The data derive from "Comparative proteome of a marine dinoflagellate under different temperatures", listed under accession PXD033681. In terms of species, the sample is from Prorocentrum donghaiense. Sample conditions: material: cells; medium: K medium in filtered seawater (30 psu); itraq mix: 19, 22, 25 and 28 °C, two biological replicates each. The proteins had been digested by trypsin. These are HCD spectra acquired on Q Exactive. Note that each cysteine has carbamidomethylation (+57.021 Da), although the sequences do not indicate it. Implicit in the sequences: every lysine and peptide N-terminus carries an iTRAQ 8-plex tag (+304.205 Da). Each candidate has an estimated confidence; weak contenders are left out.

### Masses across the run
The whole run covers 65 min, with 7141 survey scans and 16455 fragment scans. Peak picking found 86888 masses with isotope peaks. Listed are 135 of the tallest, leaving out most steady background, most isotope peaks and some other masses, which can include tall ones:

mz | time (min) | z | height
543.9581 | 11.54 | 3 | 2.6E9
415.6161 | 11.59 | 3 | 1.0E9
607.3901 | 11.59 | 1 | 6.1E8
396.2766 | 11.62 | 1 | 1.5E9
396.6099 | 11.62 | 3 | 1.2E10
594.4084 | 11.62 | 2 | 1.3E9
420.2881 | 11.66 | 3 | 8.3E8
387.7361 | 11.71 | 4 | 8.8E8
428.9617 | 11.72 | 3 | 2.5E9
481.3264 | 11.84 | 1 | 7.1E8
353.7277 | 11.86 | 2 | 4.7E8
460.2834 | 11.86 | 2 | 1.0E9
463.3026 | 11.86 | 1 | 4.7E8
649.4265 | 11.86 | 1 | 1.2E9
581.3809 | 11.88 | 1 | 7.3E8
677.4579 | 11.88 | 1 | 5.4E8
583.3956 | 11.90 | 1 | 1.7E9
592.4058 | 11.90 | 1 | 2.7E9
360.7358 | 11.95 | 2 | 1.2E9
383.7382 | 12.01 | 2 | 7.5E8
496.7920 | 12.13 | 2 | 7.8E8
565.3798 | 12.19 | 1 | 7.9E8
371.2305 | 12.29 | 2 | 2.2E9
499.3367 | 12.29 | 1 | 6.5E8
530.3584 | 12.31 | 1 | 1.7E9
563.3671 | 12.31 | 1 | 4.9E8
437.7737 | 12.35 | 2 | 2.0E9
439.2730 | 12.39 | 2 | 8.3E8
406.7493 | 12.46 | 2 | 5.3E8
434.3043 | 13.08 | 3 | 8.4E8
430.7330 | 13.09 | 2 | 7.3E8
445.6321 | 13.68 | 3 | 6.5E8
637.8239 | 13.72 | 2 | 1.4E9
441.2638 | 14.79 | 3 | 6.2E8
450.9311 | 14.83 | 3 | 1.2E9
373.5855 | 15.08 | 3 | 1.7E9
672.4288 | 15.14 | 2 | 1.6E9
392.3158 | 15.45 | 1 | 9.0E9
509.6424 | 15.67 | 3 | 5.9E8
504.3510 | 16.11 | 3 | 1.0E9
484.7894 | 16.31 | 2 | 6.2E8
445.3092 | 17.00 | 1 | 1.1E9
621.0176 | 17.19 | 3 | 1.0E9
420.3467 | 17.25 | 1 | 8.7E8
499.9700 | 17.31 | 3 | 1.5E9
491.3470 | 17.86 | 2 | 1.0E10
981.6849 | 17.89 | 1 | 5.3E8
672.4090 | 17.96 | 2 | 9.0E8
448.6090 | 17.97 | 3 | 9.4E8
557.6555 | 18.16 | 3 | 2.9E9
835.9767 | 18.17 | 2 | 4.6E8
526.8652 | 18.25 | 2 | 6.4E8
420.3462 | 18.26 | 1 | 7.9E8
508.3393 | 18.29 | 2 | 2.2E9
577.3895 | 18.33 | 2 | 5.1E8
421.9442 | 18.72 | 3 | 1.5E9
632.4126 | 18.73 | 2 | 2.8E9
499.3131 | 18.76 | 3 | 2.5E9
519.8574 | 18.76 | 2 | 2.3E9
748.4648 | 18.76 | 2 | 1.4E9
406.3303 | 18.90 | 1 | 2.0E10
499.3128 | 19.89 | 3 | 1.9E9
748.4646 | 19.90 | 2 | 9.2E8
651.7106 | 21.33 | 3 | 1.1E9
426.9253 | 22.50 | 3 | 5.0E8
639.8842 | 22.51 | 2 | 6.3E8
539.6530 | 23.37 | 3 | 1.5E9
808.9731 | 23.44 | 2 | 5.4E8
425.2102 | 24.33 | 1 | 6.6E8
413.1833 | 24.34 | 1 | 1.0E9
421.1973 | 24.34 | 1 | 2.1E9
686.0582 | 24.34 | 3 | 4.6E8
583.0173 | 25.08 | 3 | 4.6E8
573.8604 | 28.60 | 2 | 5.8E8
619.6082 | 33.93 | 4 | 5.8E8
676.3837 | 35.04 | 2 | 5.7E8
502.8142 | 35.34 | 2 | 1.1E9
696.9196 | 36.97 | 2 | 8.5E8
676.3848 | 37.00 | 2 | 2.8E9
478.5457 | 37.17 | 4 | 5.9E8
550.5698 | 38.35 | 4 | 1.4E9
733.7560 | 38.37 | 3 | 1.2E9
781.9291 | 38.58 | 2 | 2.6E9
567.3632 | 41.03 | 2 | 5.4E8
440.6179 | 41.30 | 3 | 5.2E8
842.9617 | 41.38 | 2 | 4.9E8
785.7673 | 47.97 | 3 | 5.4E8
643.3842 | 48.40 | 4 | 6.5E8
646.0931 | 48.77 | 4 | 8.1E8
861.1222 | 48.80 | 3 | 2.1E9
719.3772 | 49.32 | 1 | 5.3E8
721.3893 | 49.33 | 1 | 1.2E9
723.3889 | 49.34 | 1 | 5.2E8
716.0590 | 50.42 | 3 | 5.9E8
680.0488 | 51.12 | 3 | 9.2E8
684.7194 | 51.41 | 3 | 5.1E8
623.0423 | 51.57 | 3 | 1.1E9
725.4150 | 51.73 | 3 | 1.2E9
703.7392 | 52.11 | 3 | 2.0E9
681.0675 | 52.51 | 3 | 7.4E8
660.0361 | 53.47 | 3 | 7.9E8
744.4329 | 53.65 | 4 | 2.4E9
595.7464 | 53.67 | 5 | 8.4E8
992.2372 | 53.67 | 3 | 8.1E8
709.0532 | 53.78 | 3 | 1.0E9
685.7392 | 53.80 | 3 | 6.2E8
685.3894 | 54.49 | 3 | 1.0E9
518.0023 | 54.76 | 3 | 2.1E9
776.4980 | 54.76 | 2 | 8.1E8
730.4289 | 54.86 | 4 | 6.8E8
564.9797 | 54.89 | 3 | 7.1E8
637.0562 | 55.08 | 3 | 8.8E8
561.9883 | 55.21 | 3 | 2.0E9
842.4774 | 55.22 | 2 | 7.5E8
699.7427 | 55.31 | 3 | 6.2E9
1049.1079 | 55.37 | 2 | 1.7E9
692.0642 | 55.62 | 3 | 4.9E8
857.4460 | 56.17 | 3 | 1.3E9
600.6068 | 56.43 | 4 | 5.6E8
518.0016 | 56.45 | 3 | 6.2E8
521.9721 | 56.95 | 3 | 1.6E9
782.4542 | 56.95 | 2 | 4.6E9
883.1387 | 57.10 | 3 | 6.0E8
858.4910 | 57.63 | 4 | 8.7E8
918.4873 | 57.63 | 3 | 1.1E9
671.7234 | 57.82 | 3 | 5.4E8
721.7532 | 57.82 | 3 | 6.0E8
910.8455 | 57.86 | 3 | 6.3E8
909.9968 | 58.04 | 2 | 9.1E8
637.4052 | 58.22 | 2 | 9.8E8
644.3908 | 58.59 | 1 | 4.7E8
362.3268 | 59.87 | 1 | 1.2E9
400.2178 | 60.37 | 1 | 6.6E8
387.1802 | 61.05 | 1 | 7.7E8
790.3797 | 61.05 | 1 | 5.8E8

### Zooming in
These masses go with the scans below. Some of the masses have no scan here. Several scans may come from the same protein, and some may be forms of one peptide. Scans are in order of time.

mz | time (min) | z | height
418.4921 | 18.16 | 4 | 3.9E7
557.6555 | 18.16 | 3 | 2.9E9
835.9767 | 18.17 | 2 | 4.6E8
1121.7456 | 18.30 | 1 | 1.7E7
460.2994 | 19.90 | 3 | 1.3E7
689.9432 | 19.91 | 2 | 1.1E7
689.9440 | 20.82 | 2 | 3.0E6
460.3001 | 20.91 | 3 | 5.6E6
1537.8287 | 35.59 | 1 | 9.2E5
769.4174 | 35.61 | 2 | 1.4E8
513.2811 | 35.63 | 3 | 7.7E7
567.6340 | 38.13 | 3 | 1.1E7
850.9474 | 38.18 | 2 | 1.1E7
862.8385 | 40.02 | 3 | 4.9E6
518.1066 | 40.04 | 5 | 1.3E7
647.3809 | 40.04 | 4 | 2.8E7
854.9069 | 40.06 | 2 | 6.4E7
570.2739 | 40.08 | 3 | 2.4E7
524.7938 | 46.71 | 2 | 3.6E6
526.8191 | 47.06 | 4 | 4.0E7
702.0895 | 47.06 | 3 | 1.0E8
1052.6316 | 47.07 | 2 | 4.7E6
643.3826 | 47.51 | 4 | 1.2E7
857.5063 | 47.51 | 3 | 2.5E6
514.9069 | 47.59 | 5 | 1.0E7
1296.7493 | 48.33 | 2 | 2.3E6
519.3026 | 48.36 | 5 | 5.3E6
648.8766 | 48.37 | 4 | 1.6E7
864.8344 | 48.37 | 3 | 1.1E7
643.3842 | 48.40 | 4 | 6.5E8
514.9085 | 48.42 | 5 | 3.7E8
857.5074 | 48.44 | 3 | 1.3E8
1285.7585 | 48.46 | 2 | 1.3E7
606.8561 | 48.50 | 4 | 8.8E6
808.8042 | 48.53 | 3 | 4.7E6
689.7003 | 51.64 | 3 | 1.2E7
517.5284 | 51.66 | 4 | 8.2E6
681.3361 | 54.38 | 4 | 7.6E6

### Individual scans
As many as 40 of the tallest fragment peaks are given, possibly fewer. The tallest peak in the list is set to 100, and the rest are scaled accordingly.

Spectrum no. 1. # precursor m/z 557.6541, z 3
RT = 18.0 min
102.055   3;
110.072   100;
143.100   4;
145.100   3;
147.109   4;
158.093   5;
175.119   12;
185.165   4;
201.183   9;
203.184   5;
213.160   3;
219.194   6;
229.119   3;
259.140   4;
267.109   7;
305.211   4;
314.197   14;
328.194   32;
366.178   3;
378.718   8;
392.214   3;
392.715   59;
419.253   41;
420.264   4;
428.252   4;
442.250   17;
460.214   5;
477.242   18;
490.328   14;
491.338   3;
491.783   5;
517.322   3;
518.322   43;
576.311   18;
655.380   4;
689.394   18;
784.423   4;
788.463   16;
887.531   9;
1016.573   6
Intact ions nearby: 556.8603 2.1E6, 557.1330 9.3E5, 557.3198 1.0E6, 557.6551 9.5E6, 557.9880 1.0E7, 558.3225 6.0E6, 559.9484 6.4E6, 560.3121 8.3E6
Ion assignments: 175.119: y1 +R; 477.242: y5; 576.311: y6 +V; 689.394: y7 +L; 788.463: y8 +V; 887.531: y9 +V; 1016.573: y10 +E; 419.253: b1 +N; 518.322: b2 +V; 655.380: b3 +H; 328.194: b3++; 784.423: b4 +E; 392.715: b4++; 442.250: b5++ +V; 491.783: b6++ +V; 158.093: y1-NH3; 259.140: y2-NH3; 460.214: y5-NH3; 490.328: a2; 185.165: internal VL-CO; 213.160: internal VL; 229.119: internal EV; 267.109: internal HE; 366.178: internal VHE; 102.055: E immonium; 110.072: H immonium; 305.211: whole tag
Peptide: NVHEVVLVGGSTR, probability 0.99
Protein: Heat shock protein 70 (PCOR1329_LOCUS26384, A0ABN9S5Q2, Prorocentrum cordatum)

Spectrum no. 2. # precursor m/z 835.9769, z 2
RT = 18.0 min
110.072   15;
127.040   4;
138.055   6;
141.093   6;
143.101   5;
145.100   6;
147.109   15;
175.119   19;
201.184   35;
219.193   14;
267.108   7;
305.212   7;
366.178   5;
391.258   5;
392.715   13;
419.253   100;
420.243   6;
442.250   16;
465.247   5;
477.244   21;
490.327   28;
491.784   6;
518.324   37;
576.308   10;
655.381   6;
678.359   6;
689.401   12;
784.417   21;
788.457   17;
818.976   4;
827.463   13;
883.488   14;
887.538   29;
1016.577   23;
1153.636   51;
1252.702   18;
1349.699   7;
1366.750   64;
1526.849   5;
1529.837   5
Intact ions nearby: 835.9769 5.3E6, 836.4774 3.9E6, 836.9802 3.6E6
The same neutral mass as scan 1, at another charge and at about the same time. Shared peaks include scan 1's b6++, y1, y5, y6, y7, y8, y9 and y10.
Ion assignments: 175.119: y1 +R; 477.244: y5; 576.308: y6 +V; 689.401: y7 +L; 788.457: y8 +V; 887.538: y9 +V; 1016.577: y10 +E; 1153.636: y11 +H; 1252.702: y12 +V; 419.253: b1 +N; 518.324: b2 +V; 655.381: b3 +H; 784.417: b4 +E; 883.488: b5 +V; 491.784: b6++ +V; 391.258: a1; 490.327: a2; 827.463: p-NH3++; 267.108: internal HE; 366.178: internal VHE; 465.247: internal VHEV; 110.072: H immonium; 305.212: whole tag
Peptide: NVHEVVLVGGSTR, probability 0.99
Protein: Heat shock protein 70 (PCOR1329_LOCUS26384, A0ABN9S5Q2, Prorocentrum cordatum)

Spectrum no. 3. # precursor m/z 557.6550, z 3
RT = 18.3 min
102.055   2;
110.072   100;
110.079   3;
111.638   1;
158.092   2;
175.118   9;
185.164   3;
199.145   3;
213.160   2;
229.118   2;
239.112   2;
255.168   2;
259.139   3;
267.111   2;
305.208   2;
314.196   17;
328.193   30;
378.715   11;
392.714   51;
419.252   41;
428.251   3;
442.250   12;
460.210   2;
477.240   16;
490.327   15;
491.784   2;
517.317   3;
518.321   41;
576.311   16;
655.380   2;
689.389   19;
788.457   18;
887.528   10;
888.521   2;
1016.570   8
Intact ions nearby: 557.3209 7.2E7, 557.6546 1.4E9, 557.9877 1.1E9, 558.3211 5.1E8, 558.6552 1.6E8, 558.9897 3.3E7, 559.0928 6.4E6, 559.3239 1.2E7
Same precursor as scan 1 and at about the same time. Shared peaks include that scan's b6++, y1, y5, y6, y7, y8, y9 and y10.
Ion assignments: 175.118: y1 +R; 477.240: y5; 576.311: y6 +V; 689.389: y7 +L; 788.457: y8 +V; 887.528: y9 +V; 1016.570: y10 +E; 419.252: b1 +N; 518.321: b2 +V; 655.380: b3 +H; 328.193: b3++; 392.714: b4++ +E; 442.250: b5++ +V; 491.784: b6++ +V; 158.092: y1-NH3; 259.139: y2-NH3; 460.210: y5-NH3; 490.327: a2; 185.164: internal VL-CO; 199.145: internal VV; 213.160: internal VL; 229.118: internal EV; 102.055: E immonium; 110.072: H immonium
Peptide: NVHEVVLVGGSTR, probability 0.99
Protein: Heat shock protein 70 (PCOR1329_LOCUS26384, A0ABN9S5Q2, Prorocentrum cordatum)

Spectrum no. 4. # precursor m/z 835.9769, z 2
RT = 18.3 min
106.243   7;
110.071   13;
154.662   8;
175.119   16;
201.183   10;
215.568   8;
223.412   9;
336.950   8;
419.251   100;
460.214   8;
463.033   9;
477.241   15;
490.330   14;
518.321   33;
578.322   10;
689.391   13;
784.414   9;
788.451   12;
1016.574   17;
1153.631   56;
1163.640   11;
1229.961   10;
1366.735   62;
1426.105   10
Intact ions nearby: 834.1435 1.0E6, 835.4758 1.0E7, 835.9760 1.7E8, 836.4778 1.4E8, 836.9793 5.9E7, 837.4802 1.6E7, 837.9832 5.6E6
The same precursor as scan 2 and at about the same time. Shared peaks include scan 2's b2, b4, y1, y5, y7, y8, y10 and y11.
Ion assignments: 175.119: y1 +R; 477.241: y5; 689.391: y7 +LV; 788.451: y8 +V; 1016.574: y10 +EV; 1153.631: y11 +H; 419.251: b1 +N; 518.321: b2 +V; 784.414: b4 +HE; 460.214: y5-NH3; 490.330: a2; 110.071: H immonium
Peptide: NVHEVVLVGGSTR, probability 0.99
Protein: Heat shock protein 70 (PCOR1329_LOCUS26384, A0ABN9S5Q2, Prorocentrum cordatum)

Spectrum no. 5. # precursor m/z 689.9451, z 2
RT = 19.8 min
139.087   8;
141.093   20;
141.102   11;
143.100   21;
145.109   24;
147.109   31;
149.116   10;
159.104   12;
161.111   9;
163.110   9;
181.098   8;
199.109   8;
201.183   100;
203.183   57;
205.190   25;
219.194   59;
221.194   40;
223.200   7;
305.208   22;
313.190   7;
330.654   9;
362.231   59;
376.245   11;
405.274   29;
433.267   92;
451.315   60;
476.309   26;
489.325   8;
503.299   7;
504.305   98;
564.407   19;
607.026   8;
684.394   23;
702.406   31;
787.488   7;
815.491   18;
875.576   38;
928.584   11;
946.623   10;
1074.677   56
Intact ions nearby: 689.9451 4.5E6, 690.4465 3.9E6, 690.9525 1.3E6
Ion assignments: 451.315: y1 +K; 564.407: y2 +L; 875.576: y5 +PTI; 946.623: y6 +A; 362.231: b1 +G; 433.267: b2 +A; 504.305: b3 +A; 702.406: b5 +PT; 815.491: b6 +I; 928.584: b7 +L; 684.394: b5-H2O; 405.274: a2; 476.309: a3; 181.098: internal PT-H2O; 199.109: internal PT
Peptide: GAAPTILK, probability 0.98
Protein: Uncharacterized protein (PCOR1329_LOCUS14853, A0ABN9QTS4, Prorocentrum cordatum)

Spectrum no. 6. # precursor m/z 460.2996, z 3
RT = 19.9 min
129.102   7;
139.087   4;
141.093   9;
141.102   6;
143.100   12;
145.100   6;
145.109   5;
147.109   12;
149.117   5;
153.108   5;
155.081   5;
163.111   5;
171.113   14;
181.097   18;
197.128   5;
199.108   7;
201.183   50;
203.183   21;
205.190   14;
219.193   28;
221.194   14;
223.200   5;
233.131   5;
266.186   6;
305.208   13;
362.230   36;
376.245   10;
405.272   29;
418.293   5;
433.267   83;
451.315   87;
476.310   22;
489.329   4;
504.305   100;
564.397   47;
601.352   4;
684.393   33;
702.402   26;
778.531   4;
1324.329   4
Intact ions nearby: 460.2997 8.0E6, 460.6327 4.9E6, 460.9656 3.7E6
Same neutral mass as scan 5, in a different charge state and at about the same time. Recurring here: scan 5's b1, b2, b3, b5, y1 and y2.
Ion assignments: 451.315: y1 +K; 564.397: y2 +L; 778.531: y4 +TI; 362.230: b1 +G; 433.267: b2 +A; 504.305: b3 +A; 601.352: b4 +P; 702.402: b5 +T; 684.393: b5-H2O; 405.272: a2; 476.310: a3; 171.113: internal PT-CO; 181.097: internal PT-H2O; 199.108: internal PT; 305.208: whole tag
Peptide: GAAPTILK, probability 0.99
Protein: Uncharacterized protein (PCOR1329_LOCUS14853, A0ABN9QTS4, Prorocentrum cordatum)

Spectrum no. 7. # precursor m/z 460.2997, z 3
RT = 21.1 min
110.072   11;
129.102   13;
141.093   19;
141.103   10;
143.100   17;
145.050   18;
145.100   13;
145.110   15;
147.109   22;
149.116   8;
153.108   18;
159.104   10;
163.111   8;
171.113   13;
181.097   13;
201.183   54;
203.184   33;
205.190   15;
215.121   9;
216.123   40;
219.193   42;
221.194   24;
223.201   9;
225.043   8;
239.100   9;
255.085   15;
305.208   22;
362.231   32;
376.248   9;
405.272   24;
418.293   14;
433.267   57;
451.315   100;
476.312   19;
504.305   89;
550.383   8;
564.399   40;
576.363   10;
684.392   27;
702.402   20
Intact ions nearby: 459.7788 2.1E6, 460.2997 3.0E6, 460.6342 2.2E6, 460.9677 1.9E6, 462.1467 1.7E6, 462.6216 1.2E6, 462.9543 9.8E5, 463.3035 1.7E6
The same precursor as scan 6. Recurring here: scan 6's b1, b2, b3, b5, y1 and y2.
Ion assignments: 451.315: y1 +K; 564.399: y2 +L; 362.231: b1 +G; 433.267: b2 +A; 504.305: b3 +A; 702.402: b5 +PT; 684.392: b5-H2O; 405.272: a2; 476.312: a3; 305.208: whole tag
Peptide: GAAPTILK, probability 0.99
Protein: Uncharacterized protein (PCOR1329_LOCUS14853, A0ABN9QTS4, Prorocentrum cordatum)

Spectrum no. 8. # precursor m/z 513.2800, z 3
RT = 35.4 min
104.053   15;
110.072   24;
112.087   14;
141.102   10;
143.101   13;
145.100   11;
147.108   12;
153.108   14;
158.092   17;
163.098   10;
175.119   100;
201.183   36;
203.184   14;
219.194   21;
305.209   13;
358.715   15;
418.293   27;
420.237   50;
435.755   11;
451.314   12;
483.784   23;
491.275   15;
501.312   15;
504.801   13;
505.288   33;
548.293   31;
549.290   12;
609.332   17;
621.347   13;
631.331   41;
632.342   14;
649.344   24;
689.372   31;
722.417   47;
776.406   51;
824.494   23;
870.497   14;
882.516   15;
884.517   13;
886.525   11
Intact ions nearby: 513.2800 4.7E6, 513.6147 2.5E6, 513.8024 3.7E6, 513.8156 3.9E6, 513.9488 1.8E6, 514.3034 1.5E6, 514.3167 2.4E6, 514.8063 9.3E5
Ion assignments: 175.119: y1 +R; 501.312: y4 +NVL; 689.372: y6 +GM; 776.406: y7 +S; 420.237: b1 +D; 491.275: b2 +A; 548.293: b3 +G; 649.344: b4 +T; 158.092: y1-NH3; 631.331: b4-H2O; 621.347: a4; 104.053: M immonium; 112.087: R-NH3 immonium; 305.209: whole tag
Peptide: DAGTISGMNVLR, probability 0.99
Protein: Heat shock protein 70 (PCOR1329_LOCUS26384, A0ABN9S5Q2, Prorocentrum cordatum)

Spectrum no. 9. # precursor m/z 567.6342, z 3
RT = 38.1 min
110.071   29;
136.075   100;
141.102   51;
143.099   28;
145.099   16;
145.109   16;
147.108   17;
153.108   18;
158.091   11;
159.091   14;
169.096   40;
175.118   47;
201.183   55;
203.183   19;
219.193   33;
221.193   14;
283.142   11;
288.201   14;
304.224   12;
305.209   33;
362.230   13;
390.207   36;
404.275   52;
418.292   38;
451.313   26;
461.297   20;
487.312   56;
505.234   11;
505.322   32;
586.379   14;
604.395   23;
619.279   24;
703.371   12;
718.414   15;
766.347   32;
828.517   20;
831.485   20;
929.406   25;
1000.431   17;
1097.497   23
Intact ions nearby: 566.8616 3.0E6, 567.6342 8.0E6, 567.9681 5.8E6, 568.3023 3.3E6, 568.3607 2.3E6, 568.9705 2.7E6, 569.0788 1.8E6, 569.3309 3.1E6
Ion assignments: 175.118: y1 +R; 390.207: y3 +SQ; 505.234: y4 +D; 619.279: y5 +N; 766.347: y6 +F; 929.406: y7 +Y; 1000.431: y8 +A; 1097.497: y9 +P; 404.275: b1 +V; 505.322: b2 +T; 604.395: b3 +V; 158.091: y1-NH3; 487.312: b2-H2O; 586.379: b3-H2O; 141.102: internal PA-CO; 169.096: internal PA; 136.075: Y immonium; 305.209: whole tag
Peptide: VTVPAYFNDSQR, probability 0.99
Protein: Heat shock protein 70 (PCOR1329_LOCUS26384, A0ABN9S5Q2, Prorocentrum cordatum)

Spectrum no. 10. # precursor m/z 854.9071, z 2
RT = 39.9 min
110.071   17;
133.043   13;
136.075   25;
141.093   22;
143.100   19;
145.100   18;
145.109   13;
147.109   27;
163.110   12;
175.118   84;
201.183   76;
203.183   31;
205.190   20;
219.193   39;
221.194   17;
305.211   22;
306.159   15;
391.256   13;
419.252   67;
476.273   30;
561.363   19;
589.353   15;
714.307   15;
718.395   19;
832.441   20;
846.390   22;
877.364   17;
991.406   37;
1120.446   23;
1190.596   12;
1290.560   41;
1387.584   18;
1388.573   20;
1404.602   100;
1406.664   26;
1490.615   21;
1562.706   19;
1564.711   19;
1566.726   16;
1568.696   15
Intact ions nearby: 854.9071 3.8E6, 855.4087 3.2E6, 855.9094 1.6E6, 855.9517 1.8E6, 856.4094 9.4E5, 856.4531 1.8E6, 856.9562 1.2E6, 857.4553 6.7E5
Ion assignments: 175.118: y1 +R; 306.159: y2 +M; 714.307: y5 +CFT; 877.364: y6 +Y; 991.406: y7 +N; 1120.446: y8 +E; 1290.560: y10 +GL; 419.252: b1 +N; 476.273: b2 +G; 589.353: b3 +L; 718.395: b4 +E; 832.441: b5 +N; 391.256: a1; 561.363: a3; 846.390: p-NH3++; 133.043: C(cam) immonium; 136.075: Y immonium; 305.211: whole tag
Peptide: NGLENYCFTMR, probability 0.99
Protein: Heat shock protein 70 (PCOR1329_LOCUS26384, A0ABN9S5Q2, Prorocentrum cordatum)

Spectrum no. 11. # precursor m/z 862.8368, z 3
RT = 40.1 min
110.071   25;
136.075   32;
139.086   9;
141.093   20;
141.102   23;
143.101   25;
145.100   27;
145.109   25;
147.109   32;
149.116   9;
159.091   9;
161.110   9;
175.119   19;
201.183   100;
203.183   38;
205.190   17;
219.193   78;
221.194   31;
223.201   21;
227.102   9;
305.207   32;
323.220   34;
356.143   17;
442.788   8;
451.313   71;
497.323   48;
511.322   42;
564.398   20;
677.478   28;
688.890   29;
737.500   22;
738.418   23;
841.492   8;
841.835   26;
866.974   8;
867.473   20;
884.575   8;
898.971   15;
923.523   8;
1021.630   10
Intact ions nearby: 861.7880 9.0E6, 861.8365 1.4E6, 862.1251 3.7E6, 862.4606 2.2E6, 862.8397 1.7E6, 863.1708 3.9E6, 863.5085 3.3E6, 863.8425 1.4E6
Ion assignments: 451.313: y1 +K; 564.398: y2 +L; 677.478: y3 +L; 737.500: b1 +K; 884.575: b2 +F; 442.788: b2++; 1021.630: b3 +H; 511.322: b3++; 688.890: b6++ +PEE; 738.418: b7++ +V; 898.971: b10++ +SSM[Oxidation]; 356.143: internal PEE; 110.071: H immonium; 305.207: whole tag
Peptide: KFHPEEVSSM[Oxidation]ILLK, probability 0.99
Protein: Heat shock protein 70 (PCOR1329_LOCUS26384, A0ABN9S5Q2, Prorocentrum cordatum)

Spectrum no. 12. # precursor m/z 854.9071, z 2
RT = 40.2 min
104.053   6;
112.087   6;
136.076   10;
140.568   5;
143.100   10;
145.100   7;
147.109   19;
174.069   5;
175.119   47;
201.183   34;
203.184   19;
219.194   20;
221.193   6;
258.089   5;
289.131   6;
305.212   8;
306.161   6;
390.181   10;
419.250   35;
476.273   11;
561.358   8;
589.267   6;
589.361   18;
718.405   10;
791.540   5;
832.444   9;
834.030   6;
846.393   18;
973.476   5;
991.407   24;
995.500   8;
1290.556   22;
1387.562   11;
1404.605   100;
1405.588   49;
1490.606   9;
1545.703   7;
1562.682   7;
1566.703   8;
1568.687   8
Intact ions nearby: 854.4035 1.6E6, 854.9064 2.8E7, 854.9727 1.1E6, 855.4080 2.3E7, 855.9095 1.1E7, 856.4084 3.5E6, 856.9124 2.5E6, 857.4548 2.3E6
Same precursor as scan 10 and at about the same time. Recurring here: that scan's b2, b3, b4, b5, y1, y2, y7 and y10.
Ion assignments: 175.119: y1 +R; 306.161: y2 +M; 991.407: y7; 1290.556: y10 +GLE; 419.250: b1 +N; 476.273: b2 +G; 589.361: b3 +L; 718.405: b4 +E; 832.444: b5 +N; 995.500: b6 +Y; 289.131: y2-NH3; 390.181: y3-NH3; 561.358: a3; 846.393: p-NH3++; 104.053: M immonium; 112.087: R-NH3 immonium; 136.076: Y immonium; 305.212: whole tag
Peptide: NGLENYCFTMR, probability 0.99
Protein: Heat shock protein 70 (PCOR1329_LOCUS26384, A0ABN9S5Q2, Prorocentrum cordatum)

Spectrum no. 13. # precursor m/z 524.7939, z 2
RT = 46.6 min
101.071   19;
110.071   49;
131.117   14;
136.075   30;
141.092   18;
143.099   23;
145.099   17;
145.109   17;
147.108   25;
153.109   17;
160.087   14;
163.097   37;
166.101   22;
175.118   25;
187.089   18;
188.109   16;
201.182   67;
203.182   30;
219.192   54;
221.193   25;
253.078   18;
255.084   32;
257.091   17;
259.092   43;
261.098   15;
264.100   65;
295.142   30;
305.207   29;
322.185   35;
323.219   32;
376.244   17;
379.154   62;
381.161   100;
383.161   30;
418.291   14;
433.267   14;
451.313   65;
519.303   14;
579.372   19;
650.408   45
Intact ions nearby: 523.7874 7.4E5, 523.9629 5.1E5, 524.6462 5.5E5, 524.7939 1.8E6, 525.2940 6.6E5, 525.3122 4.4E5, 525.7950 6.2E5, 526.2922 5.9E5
Ion assignments: none made
Peptide: unknown

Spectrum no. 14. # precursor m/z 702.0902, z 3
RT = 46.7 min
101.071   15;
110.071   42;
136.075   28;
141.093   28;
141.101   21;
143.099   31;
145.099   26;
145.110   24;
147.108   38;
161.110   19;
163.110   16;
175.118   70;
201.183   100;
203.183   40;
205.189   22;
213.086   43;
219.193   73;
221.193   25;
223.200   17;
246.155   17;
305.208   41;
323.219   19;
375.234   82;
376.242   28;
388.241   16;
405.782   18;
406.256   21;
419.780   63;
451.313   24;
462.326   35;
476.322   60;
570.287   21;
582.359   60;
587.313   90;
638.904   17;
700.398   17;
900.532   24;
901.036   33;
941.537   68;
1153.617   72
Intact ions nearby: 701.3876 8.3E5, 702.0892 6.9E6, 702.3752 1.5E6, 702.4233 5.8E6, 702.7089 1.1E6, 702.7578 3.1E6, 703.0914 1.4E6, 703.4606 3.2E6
Ion assignments: 175.118: y1 +R; 375.234: y3 +VT; 587.313: y5 +PD; 700.398: y6 +I; 941.537: y8 +LQ; 1153.617: y10 +PD; 406.256: b1 +T; 419.780: b2++ +K; 476.322: b3++ +L; 582.359: b5++ +PD; 638.904: b6++ +L; 570.287: y5-NH3; 213.086: internal PD; 101.071: Q immonium
Peptide: TKLPDLQIPDVTR, probability 0.99
Protein: Large ribosomal subunit protein uL11 C-terminal domain-containing protein (PCOR1329_LOCUS31391, A0ABN9SPP0, Prorocentrum cordatum)

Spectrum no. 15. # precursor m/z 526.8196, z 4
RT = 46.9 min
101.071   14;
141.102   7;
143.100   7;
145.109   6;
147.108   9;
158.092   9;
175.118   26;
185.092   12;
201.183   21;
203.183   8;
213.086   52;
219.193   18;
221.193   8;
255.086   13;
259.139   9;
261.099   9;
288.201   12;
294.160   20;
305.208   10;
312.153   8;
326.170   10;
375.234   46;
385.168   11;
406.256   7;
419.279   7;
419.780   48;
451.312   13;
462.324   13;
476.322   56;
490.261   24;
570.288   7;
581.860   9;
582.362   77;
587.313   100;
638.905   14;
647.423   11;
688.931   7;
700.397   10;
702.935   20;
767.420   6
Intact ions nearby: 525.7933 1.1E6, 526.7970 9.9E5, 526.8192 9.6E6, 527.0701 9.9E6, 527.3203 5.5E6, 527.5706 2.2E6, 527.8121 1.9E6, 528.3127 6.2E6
The same neutral mass as scan 14, at another charge and at about the same time. Shared peaks include that scan's b2++, b3++, b5++, b6++, y1, y3, y5 and y6.
Ion assignments: 175.118: y1 +R; 375.234: y3 +VT; 490.261: y4 +D; 587.313: y5 +P; 294.160: y5++; 700.397: y6 +I; 406.256: b1 +T; 419.780: b2++ +K; 476.322: b3++ +L; 582.362: b5++ +PD; 638.905: b6++ +L; 702.935: b7++ +Q; 158.092: y1-NH3; 259.139: y2-NH3; 570.288: y5-NH3; 185.092: internal PD-CO; 213.086: internal PD; 312.153: internal PDV; 326.170: internal LPD; 101.071: Q immonium
Peptide: TKLPDLQIPDVTR, probability 0.99
Protein: Large ribosomal subunit protein uL11 C-terminal domain-containing protein (PCOR1329_LOCUS31391, A0ABN9SPP0, Prorocentrum cordatum)

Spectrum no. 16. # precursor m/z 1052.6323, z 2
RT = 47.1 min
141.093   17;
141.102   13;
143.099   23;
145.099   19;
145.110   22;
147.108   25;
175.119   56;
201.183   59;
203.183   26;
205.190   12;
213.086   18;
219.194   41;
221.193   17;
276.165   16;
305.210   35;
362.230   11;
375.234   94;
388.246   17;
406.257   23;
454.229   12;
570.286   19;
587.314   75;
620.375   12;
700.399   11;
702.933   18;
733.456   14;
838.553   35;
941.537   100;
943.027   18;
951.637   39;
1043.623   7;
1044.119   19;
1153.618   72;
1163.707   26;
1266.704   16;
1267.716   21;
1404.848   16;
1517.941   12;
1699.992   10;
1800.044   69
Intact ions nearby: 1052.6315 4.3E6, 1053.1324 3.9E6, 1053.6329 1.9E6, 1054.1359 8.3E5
The same neutral mass as scan 15, in a different charge state and at about the same time. Recurring here: that scan's b1, b7++, y1, y3, y5 and y6.
Ion assignments: 175.119: y1 +R; 276.165: y2 +T; 375.234: y3 +V; 587.314: y5 +PD; 700.399: y6 +I; 941.537: y8 +LQ; 1153.618: y10 +PD; 1266.704: y11 +L; 406.257: b1 +T; 838.553: b2 +K; 951.637: b3 +L; 1163.707: b5 +PD; 1404.848: b7 +LQ; 702.933: b7++; 1517.941: b8 +I; 570.286: y5-NH3; 1043.623: p-H2O++; 1044.119: p-NH3++; 213.086: internal PD; 454.229: internal PDLQ; 305.210: whole tag; 1267.716: y11 iso1
Peptide: TKLPDLQIPDVTR, probability 0.99
Protein: Large ribosomal subunit protein uL11 C-terminal domain-containing protein (PCOR1329_LOCUS31391, A0ABN9SPP0, Prorocentrum cordatum)

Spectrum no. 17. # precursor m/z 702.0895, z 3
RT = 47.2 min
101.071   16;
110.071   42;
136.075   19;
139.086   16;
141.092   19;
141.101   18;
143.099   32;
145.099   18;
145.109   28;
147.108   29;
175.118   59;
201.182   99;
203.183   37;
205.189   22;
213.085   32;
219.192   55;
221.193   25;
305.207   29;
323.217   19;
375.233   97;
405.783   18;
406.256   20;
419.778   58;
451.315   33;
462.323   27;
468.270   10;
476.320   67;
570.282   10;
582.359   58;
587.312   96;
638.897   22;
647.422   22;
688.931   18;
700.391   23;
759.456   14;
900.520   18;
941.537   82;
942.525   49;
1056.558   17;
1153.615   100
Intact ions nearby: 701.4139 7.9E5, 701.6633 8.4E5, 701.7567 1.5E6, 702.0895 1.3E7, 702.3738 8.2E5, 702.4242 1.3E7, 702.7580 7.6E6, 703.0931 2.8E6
The same precursor as scan 14 and at about the same time. The peaks in common include scan 14's b5++, b6++, y1, y3, y5, y6, y8 and y10.
Ion assignments: 175.118: y1 +R; 375.233: y3 +VT; 587.312: y5 +PD; 700.391: y6 +I; 941.537: y8 +LQ; 1056.558: y9 +D; 1153.615: y10 +P; 406.256: b1 +T; 419.778: b2++ +K; 476.320: b3++ +L; 582.359: b5++ +PD; 638.897: b6++ +L; 759.456: b8++ +QI; 570.282: y5-NH3; 213.085: internal PD; 101.071: Q immonium; 305.207: whole tag
Peptide: TKLPDLQIPDVTR, probability 0.99
Protein: Large ribosomal subunit protein uL11 C-terminal domain-containing protein (PCOR1329_LOCUS31391, A0ABN9SPP0, Prorocentrum cordatum)

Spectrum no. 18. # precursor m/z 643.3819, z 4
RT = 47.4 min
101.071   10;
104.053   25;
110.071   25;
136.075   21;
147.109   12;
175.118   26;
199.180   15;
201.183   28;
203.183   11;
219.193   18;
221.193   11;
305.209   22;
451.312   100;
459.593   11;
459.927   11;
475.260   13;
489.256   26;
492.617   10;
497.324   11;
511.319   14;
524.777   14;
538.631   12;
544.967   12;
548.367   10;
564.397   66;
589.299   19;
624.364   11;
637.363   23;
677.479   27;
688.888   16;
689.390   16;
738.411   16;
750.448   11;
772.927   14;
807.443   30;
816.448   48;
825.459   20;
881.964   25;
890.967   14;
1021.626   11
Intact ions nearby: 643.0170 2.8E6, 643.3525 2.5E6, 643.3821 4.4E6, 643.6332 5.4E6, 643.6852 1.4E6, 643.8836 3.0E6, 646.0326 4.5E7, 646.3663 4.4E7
Against scan 11, this peptide measures about 15.99 Da lighter. The peaks in common include scan 11's b3, b3++, b6++, b7++, y1, y2 and y3. Moved by the same mass, divided by the ion's charge: scan 11's b10++ to 890.967.
Ion assignments: 451.312: y1 +K; 564.397: y2 +L; 677.479: y3 +L; 1021.626: b3 +KFH; 511.319: b3++; 624.364: b5++ +PE; 688.888: b6++ +E; 459.593: b6+++; 738.411: b7++ +V; 492.617: b7+++; 825.459: b9++ +SS; 890.967: b10++ +M; 772.927: b8-H2O++; 816.448: b9-H2O++; 881.964: b10-H2O++; 104.053: M immonium; 110.071: H immonium; 305.209: whole tag; 459.927: b6+++ iso1; 689.390: b6++ iso1
Peptide: KFHPEEVSSMILLK, probability 0.99
Protein: Heat shock protein 70 (PCOR1329_LOCUS26384, A0ABN9S5Q2, Prorocentrum cordatum)

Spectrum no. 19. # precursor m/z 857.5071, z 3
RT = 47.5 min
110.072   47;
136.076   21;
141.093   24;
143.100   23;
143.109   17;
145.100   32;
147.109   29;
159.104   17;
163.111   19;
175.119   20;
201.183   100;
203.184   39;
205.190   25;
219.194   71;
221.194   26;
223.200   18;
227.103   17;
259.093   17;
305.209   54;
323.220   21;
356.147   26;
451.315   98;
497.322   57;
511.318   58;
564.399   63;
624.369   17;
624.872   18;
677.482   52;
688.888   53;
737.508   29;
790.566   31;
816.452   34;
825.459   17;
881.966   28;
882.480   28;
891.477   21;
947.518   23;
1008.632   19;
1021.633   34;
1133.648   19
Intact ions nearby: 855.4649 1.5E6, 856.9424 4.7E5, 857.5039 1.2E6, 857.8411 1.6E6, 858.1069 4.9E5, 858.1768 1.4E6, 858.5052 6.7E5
Same neutral mass as scan 18, at another charge and at about the same time. Recurring here: scan 18's b3, b3++, b5++, b6++, b9++, y1, y2 and y3.
Ion assignments: 451.315: y1 +K; 564.399: y2 +L; 677.482: y3 +L; 790.566: y4 +I; 1008.632: y6 +SM; 737.508: b1 +K; 1021.633: b3 +FH; 511.318: b3++; 624.369: b5++ +PE; 688.888: b6++ +E; 825.459: b9++ +VSS; 947.518: b11++ +MI; 816.452: b9-H2O++; 881.966: b10-H2O++; 227.103: internal PE; 259.093: internal EE; 110.072: H immonium; 305.209: whole tag; 624.872: b5++ iso1
Peptide: KFHPEEVSSMILLK, probability 0.99
Protein: Heat shock protein 70 (PCOR1329_LOCUS26384, A0ABN9S5Q2, Prorocentrum cordatum)

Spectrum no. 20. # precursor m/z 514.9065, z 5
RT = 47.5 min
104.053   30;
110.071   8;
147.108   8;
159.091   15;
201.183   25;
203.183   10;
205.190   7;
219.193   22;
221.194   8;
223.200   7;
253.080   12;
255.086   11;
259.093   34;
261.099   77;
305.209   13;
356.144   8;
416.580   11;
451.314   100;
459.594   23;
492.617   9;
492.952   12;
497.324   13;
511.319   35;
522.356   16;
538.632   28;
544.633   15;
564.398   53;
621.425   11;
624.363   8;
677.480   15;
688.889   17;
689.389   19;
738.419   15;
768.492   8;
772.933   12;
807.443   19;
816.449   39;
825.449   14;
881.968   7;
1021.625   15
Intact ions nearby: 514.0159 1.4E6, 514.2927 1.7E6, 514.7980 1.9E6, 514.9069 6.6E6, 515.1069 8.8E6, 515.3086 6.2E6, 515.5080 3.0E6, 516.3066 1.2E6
Same neutral mass as scan 18, in a different charge state and at about the same time. The peaks in common include scan 18's b6++, b6+++, b7++, b7+++, b9++, y1, y2 and y3.
Ion assignments: 451.314: y1 +K; 564.398: y2 +L; 677.480: y3 +L; 1021.625: b3 +KFH; 511.319: b3++; 624.363: b5++ +PE; 416.580: b5+++; 688.889: b6++ +E; 459.594: b6+++; 738.419: b7++ +V; 492.617: b7+++; 825.449: b9++ +SS; 772.933: b8-H2O++; 816.449: b9-H2O++; 881.968: b10-H2O++; 259.093: internal EE; 356.144: internal PEE; 104.053: M immonium; 110.071: H immonium; 305.209: whole tag; 492.952: b7+++ iso1; 689.389: b6++ iso1
Peptide: KFHPEEVSSMILLK, probability 0.99
Protein: Heat shock protein 70 (PCOR1329_LOCUS26384, A0ABN9S5Q2, Prorocentrum cordatum)

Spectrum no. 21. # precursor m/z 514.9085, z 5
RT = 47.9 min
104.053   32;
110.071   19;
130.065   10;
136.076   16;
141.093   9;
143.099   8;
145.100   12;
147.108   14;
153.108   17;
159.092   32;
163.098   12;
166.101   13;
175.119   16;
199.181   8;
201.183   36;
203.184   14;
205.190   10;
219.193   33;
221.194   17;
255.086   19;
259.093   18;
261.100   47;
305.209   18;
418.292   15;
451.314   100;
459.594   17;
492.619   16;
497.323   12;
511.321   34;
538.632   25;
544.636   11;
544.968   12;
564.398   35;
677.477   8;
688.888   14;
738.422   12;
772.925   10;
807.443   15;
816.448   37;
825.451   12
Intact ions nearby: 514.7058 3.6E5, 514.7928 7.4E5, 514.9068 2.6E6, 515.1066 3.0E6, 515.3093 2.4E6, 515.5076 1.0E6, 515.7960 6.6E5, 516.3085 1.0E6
The same neutral mass as scan 19, at another charge and at about the same time. Recurring here: that scan's b3++, b6++, b9++, y1, y2 and y3.
Ion assignments: 451.314: y1 +K; 564.398: y2 +L; 677.477: y3 +L; 511.321: b3++ +KFH; 688.888: b6++ +PEE; 459.594: b6+++; 738.422: b7++ +V; 492.619: b7+++; 825.451: b9++ +SS; 772.925: b8-H2O++; 816.448: b9-H2O++; 104.053: M immonium; 110.071: H immonium; 305.209: whole tag
Peptide: KFHPEEVSSMILLK, probability 0.99
Protein: Heat shock protein 70 (PCOR1329_LOCUS26384, A0ABN9S5Q2, Prorocentrum cordatum)

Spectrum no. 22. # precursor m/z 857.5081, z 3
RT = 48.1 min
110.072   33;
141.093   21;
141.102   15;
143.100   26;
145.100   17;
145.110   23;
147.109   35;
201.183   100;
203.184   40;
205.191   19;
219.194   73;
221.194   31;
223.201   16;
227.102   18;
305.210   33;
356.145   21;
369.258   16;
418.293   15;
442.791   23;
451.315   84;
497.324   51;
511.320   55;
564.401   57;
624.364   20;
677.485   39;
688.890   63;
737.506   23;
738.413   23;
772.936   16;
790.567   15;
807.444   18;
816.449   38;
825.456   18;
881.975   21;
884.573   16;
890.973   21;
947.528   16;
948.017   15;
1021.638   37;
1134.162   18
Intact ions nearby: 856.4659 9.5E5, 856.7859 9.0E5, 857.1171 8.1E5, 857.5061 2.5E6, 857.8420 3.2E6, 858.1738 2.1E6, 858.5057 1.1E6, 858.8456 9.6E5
The same precursor as scan 19. Shared peaks include that scan's b5++, b6++, b9++, b11++, y1, y2, y3 and y4.
Ion assignments: 451.315: y1 +K; 564.401: y2 +L; 677.485: y3 +L; 790.567: y4 +I; 737.506: b1 +K; 369.258: b1++; 884.573: b2 +F; 442.791: b2++; 1021.638: b3 +H; 511.320: b3++; 624.364: b5++ +PE; 688.890: b6++ +E; 738.413: b7++ +V; 825.456: b9++ +SS; 890.973: b10++ +M; 947.528: b11++ +I; 772.936: b8-H2O++; 816.449: b9-H2O++; 881.975: b10-H2O++; 227.102: internal PE; 356.145: internal PEE; 110.072: H immonium; 305.210: whole tag
Peptide: KFHPEEVSSMILLK, probability 0.99
Protein: Heat shock protein 70 (PCOR1329_LOCUS26384, A0ABN9S5Q2, Prorocentrum cordatum)

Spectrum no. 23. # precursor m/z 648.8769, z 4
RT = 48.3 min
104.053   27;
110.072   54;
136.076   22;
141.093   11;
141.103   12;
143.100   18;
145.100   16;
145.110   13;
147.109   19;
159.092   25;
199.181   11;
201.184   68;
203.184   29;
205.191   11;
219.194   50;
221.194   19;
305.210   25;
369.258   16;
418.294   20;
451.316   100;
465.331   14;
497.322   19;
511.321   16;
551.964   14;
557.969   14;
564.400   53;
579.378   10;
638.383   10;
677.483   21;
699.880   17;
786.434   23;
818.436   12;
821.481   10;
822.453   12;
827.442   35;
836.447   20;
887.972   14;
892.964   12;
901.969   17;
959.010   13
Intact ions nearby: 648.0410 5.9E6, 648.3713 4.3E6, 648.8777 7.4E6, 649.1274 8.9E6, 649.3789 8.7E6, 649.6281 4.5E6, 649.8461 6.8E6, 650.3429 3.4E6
Relative to scan 21, this peptide measures about 21.97 Da heavier. Shared peaks include scan 21's b3++, y1, y2 and y3. Moved by the same mass, divided by the ion's charge: that scan's b6++ to 699.880, b9++ to 836.447.
Ion assignments: 451.316: y1 +K; 564.400: y2 +L; 677.483: y3 +L; 786.434: y11++; 369.258: b1++ +K; 511.321: b3++ +FH; 699.880: b6++ +PE[Cation:Na]E; 836.447: b9++ +VSS; 557.969: b9+++; 901.969: b10++ +M; 827.442: b9-H2O++; 892.964: b10-H2O++; 104.053: M immonium; 110.072: H immonium; 305.210: whole tag
Peptide: KFHPEEVSSMILLK, carrying a sodium ion in place of a proton (+21.982 Da) at an undetermined site, probability 0.90
Protein: Heat shock protein 70 (PCOR1329_LOCUS26384, A0ABN9S5Q2, Prorocentrum cordatum)

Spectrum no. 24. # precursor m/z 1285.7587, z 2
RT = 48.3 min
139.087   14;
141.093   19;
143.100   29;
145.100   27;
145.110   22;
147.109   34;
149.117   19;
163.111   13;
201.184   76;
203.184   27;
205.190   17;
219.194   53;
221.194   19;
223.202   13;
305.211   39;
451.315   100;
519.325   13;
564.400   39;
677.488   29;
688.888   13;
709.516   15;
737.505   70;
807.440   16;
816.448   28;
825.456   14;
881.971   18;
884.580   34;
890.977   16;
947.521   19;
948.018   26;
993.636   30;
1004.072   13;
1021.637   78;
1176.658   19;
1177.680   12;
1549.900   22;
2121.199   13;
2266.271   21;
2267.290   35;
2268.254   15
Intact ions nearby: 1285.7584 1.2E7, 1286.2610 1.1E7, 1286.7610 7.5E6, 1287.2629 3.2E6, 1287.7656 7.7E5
The same neutral mass as scan 22, at another charge and at about the same time. The peaks in common include that scan's b2, b3, b9++, b10++, b11++, y1, y2 and y3.
Ion assignments: 451.315: y1 +K; 564.400: y2 +L; 677.488: y3 +L; 1549.900: y11; 737.505: b1 +K; 884.580: b2 +F; 1021.637: b3 +H; 825.456: b9++; 890.977: b10++ +M; 947.521: b11++ +I; 1004.072: b12++ +L; 816.448: b9-H2O++; 881.971: b10-H2O++; 709.516: a1; 993.636: a3; 305.211: whole tag; 948.018: b11++ iso1
Peptide: KFHPEEVSSMILLK, probability 0.99
Protein: Heat shock protein 70 (PCOR1329_LOCUS26384, A0ABN9S5Q2, Prorocentrum cordatum)

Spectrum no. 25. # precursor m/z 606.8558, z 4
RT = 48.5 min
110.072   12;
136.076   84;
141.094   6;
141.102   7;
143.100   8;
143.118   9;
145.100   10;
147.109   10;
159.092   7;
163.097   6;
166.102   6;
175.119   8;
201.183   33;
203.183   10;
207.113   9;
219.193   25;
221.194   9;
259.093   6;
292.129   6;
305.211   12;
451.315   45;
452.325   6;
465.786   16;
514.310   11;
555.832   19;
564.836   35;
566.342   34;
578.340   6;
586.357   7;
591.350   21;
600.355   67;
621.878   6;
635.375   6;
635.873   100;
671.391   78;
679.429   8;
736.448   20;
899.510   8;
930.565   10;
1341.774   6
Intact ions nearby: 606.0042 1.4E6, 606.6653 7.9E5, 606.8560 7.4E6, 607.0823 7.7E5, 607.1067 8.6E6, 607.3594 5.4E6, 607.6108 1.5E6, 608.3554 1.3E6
Ion assignments: 451.315: y1 +K; 566.342: y2 +D; 679.429: y3 +L; 736.448: y4 +G; 899.510: y5 +Y; 930.565: b5; 465.786: b5++; 514.310: b6++ +P; 564.836: b7++ +T; 600.355: b8++ +A; 635.873: b9++ +A; 1341.774: b10 +A; 671.391: b10++; 555.832: b7-H2O++; 591.350: b8-H2O++; 292.129: internal AYG; 136.076: Y immonium; 305.211: whole tag
Peptide: RIINEPTAAAIAYGLDK, probability 0.95
Protein: Heat shock protein 70 (PCOR1329_LOCUS26384, A0ABN9S5Q2, Prorocentrum cordatum)

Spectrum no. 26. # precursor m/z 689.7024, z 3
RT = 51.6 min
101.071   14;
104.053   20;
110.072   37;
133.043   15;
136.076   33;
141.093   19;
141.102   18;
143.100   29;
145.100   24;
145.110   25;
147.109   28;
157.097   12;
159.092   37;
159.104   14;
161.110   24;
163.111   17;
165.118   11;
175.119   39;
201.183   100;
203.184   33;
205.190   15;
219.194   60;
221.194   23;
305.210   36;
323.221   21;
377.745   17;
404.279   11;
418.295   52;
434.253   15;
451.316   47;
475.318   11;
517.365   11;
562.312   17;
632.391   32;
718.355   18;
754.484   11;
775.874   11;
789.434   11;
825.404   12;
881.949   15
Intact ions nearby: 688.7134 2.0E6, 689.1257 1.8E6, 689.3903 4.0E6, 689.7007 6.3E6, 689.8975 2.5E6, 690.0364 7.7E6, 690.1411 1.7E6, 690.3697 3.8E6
Ion assignments: 175.119: y1 +R; 754.484: y3 +FK; 377.745: y3++; 718.355: y8++; 775.874: y9++ +D; 825.404: y10++ +V; 418.295: b1 +I; 517.365: b2 +V; 632.391: b3 +D; 101.071: Q immonium; 104.053: M immonium; 133.043: C(cam) immonium; 305.210: whole tag
Peptide: IVDFCMQDFKR, probability 0.99
Protein: Heat shock protein 70 (PCOR1329_LOCUS26384, A0ABN9S5Q2, Prorocentrum cordatum)

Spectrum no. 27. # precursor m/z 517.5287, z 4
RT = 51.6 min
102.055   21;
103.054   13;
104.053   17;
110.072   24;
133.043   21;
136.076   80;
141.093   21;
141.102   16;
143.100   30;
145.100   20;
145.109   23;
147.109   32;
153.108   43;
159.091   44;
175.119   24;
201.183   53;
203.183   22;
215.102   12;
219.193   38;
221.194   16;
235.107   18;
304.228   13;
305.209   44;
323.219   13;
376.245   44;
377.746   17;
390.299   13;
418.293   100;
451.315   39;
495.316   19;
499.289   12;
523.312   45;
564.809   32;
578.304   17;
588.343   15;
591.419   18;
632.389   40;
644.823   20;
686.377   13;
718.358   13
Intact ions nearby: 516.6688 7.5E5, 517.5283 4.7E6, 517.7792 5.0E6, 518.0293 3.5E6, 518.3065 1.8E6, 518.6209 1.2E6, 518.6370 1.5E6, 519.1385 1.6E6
Same neutral mass as scan 26, in a different charge state and at about the same time. The peaks in common include scan 26's b1, b3, y1, y3++ and y8++.
Ion assignments: 175.119: y1 +R; 377.746: y3++ +FK; 499.289: y5++ +QD; 564.809: y6++ +M; 644.823: y7++ +C; 718.358: y8++ +F; 418.293: b1 +I; 632.389: b3 +VD; 390.299: a1; 104.053: M immonium; 133.043: C(cam) immonium; 305.209: whole tag
Peptide: IVDFCMQDFKR, probability 0.99
Protein: Heat shock protein 70 (PCOR1329_LOCUS26384, A0ABN9S5Q2, Prorocentrum cordatum)

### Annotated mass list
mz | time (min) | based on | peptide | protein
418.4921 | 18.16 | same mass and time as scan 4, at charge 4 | NVHEVVLVGGSTR | Heat shock protein 70 (A0ABN9S5Q2)
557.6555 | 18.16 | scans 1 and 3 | NVHEVVLVGGSTR | Heat shock protein 70 (A0ABN9S5Q2)
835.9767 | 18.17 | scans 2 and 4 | NVHEVVLVGGSTR | Heat shock protein 70 (A0ABN9S5Q2)
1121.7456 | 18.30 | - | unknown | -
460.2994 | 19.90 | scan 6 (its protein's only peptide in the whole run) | GAAPTILK | Uncharacterized protein (A0ABN9QTS4) (rests on one peptide)
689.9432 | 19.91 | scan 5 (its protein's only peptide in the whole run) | GAAPTILK | Uncharacterized protein (A0ABN9QTS4) (rests on one peptide)
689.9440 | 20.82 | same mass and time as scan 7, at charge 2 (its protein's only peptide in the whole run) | GAAPTILK | Uncharacterized protein (A0ABN9QTS4) (rests on one peptide)
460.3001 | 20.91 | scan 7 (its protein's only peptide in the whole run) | GAAPTILK | Uncharacterized protein (A0ABN9QTS4) (rests on one peptide)
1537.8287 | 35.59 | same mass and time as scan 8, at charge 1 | DAGTISGMNVLR | Heat shock protein 70 (A0ABN9S5Q2)
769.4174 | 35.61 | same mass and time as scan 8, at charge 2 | DAGTISGMNVLR | Heat shock protein 70 (A0ABN9S5Q2)
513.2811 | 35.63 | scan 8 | DAGTISGMNVLR | Heat shock protein 70 (A0ABN9S5Q2)
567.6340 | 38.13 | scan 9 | VTVPAYFNDSQR | Heat shock protein 70 (A0ABN9S5Q2)
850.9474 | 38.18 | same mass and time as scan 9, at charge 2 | VTVPAYFNDSQR | Heat shock protein 70 (A0ABN9S5Q2)
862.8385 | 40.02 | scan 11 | KFHPEEVSSM[Oxidation]ILLK | Heat shock protein 70 (A0ABN9S5Q2)
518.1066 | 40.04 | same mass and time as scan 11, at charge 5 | KFHPEEVSSM[Oxidation]ILLK | Heat shock protein 70 (A0ABN9S5Q2)
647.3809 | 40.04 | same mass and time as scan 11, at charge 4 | KFHPEEVSSM[Oxidation]ILLK | Heat shock protein 70 (A0ABN9S5Q2)
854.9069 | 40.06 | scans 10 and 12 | NGLENYCFTMR | Heat shock protein 70 (A0ABN9S5Q2)
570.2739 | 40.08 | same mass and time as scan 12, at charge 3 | NGLENYCFTMR | Heat shock protein 70 (A0ABN9S5Q2)
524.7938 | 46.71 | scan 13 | unknown | -
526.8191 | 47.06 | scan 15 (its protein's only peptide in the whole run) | TKLPDLQIPDVTR | Large ribosomal subunit protein uL11 C-terminal domain-containing protein (A0ABN9SPP0) (rests on one peptide)
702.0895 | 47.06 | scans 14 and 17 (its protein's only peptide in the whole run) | TKLPDLQIPDVTR | Large ribosomal subunit protein uL11 C-terminal domain-containing protein (A0ABN9SPP0) (rests on one peptide)
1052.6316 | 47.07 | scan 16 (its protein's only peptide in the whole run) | TKLPDLQIPDVTR | Large ribosomal subunit protein uL11 C-terminal domain-containing protein (A0ABN9SPP0) (rests on one peptide)
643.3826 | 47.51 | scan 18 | KFHPEEVSSMILLK | Heat shock protein 70 (A0ABN9S5Q2)
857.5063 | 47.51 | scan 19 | KFHPEEVSSMILLK | Heat shock protein 70 (A0ABN9S5Q2)
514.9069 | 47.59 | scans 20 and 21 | KFHPEEVSSMILLK | Heat shock protein 70 (A0ABN9S5Q2)
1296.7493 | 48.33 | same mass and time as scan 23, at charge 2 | KFHPEEVSSMILLK, carrying a sodium ion in place of a proton (+21.982 Da) at an undetermined site | Heat shock protein 70 (A0ABN9S5Q2)
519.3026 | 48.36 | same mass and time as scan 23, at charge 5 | KFHPEEVSSMILLK and a sodium ion in place of a proton (+21.982 Da), position not fixed by the fragments | Heat shock protein 70 (A0ABN9S5Q2)
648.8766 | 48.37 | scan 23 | KFHPEEVSSMILLK, carrying a sodium ion in place of a proton (+21.982 Da) at an undetermined site | Heat shock protein 70 (A0ABN9S5Q2)
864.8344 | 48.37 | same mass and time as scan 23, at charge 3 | KFHPEEVSSMILLK and a sodium ion in place of a proton (+21.982 Da), position not fixed by the fragments | Heat shock protein 70 (A0ABN9S5Q2)
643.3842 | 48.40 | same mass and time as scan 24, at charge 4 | KFHPEEVSSMILLK | Heat shock protein 70 (A0ABN9S5Q2)
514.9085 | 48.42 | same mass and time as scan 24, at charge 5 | KFHPEEVSSMILLK | Heat shock protein 70 (A0ABN9S5Q2)
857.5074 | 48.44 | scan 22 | KFHPEEVSSMILLK | Heat shock protein 70 (A0ABN9S5Q2)
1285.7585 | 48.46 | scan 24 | KFHPEEVSSMILLK | Heat shock protein 70 (A0ABN9S5Q2)
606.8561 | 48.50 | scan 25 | RIINEPTAAAIAYGLDK | Heat shock protein 70 (A0ABN9S5Q2)
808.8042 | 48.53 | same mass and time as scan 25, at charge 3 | RIINEPTAAAIAYGLDK | Heat shock protein 70 (A0ABN9S5Q2)
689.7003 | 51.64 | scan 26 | IVDFCMQDFKR | Heat shock protein 70 (A0ABN9S5Q2)
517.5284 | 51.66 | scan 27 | IVDFCMQDFKR | Heat shock protein 70 (A0ABN9S5Q2)
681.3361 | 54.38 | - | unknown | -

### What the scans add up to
- Scans 1, 2, 3, 4, 8, 9, 10, 11, 12, 18, 19, 20, 21, 22, 23, 24, 25, 26 and 27: 7 peptides of Heat shock protein 70 (PCOR1329_LOCUS26384, A0ABN9S5Q2, Prorocentrum cordatum). These scans cover residues 149-162, 180-191, 196-223, 273-283, 367-379 and 577-587 of its 681 residues.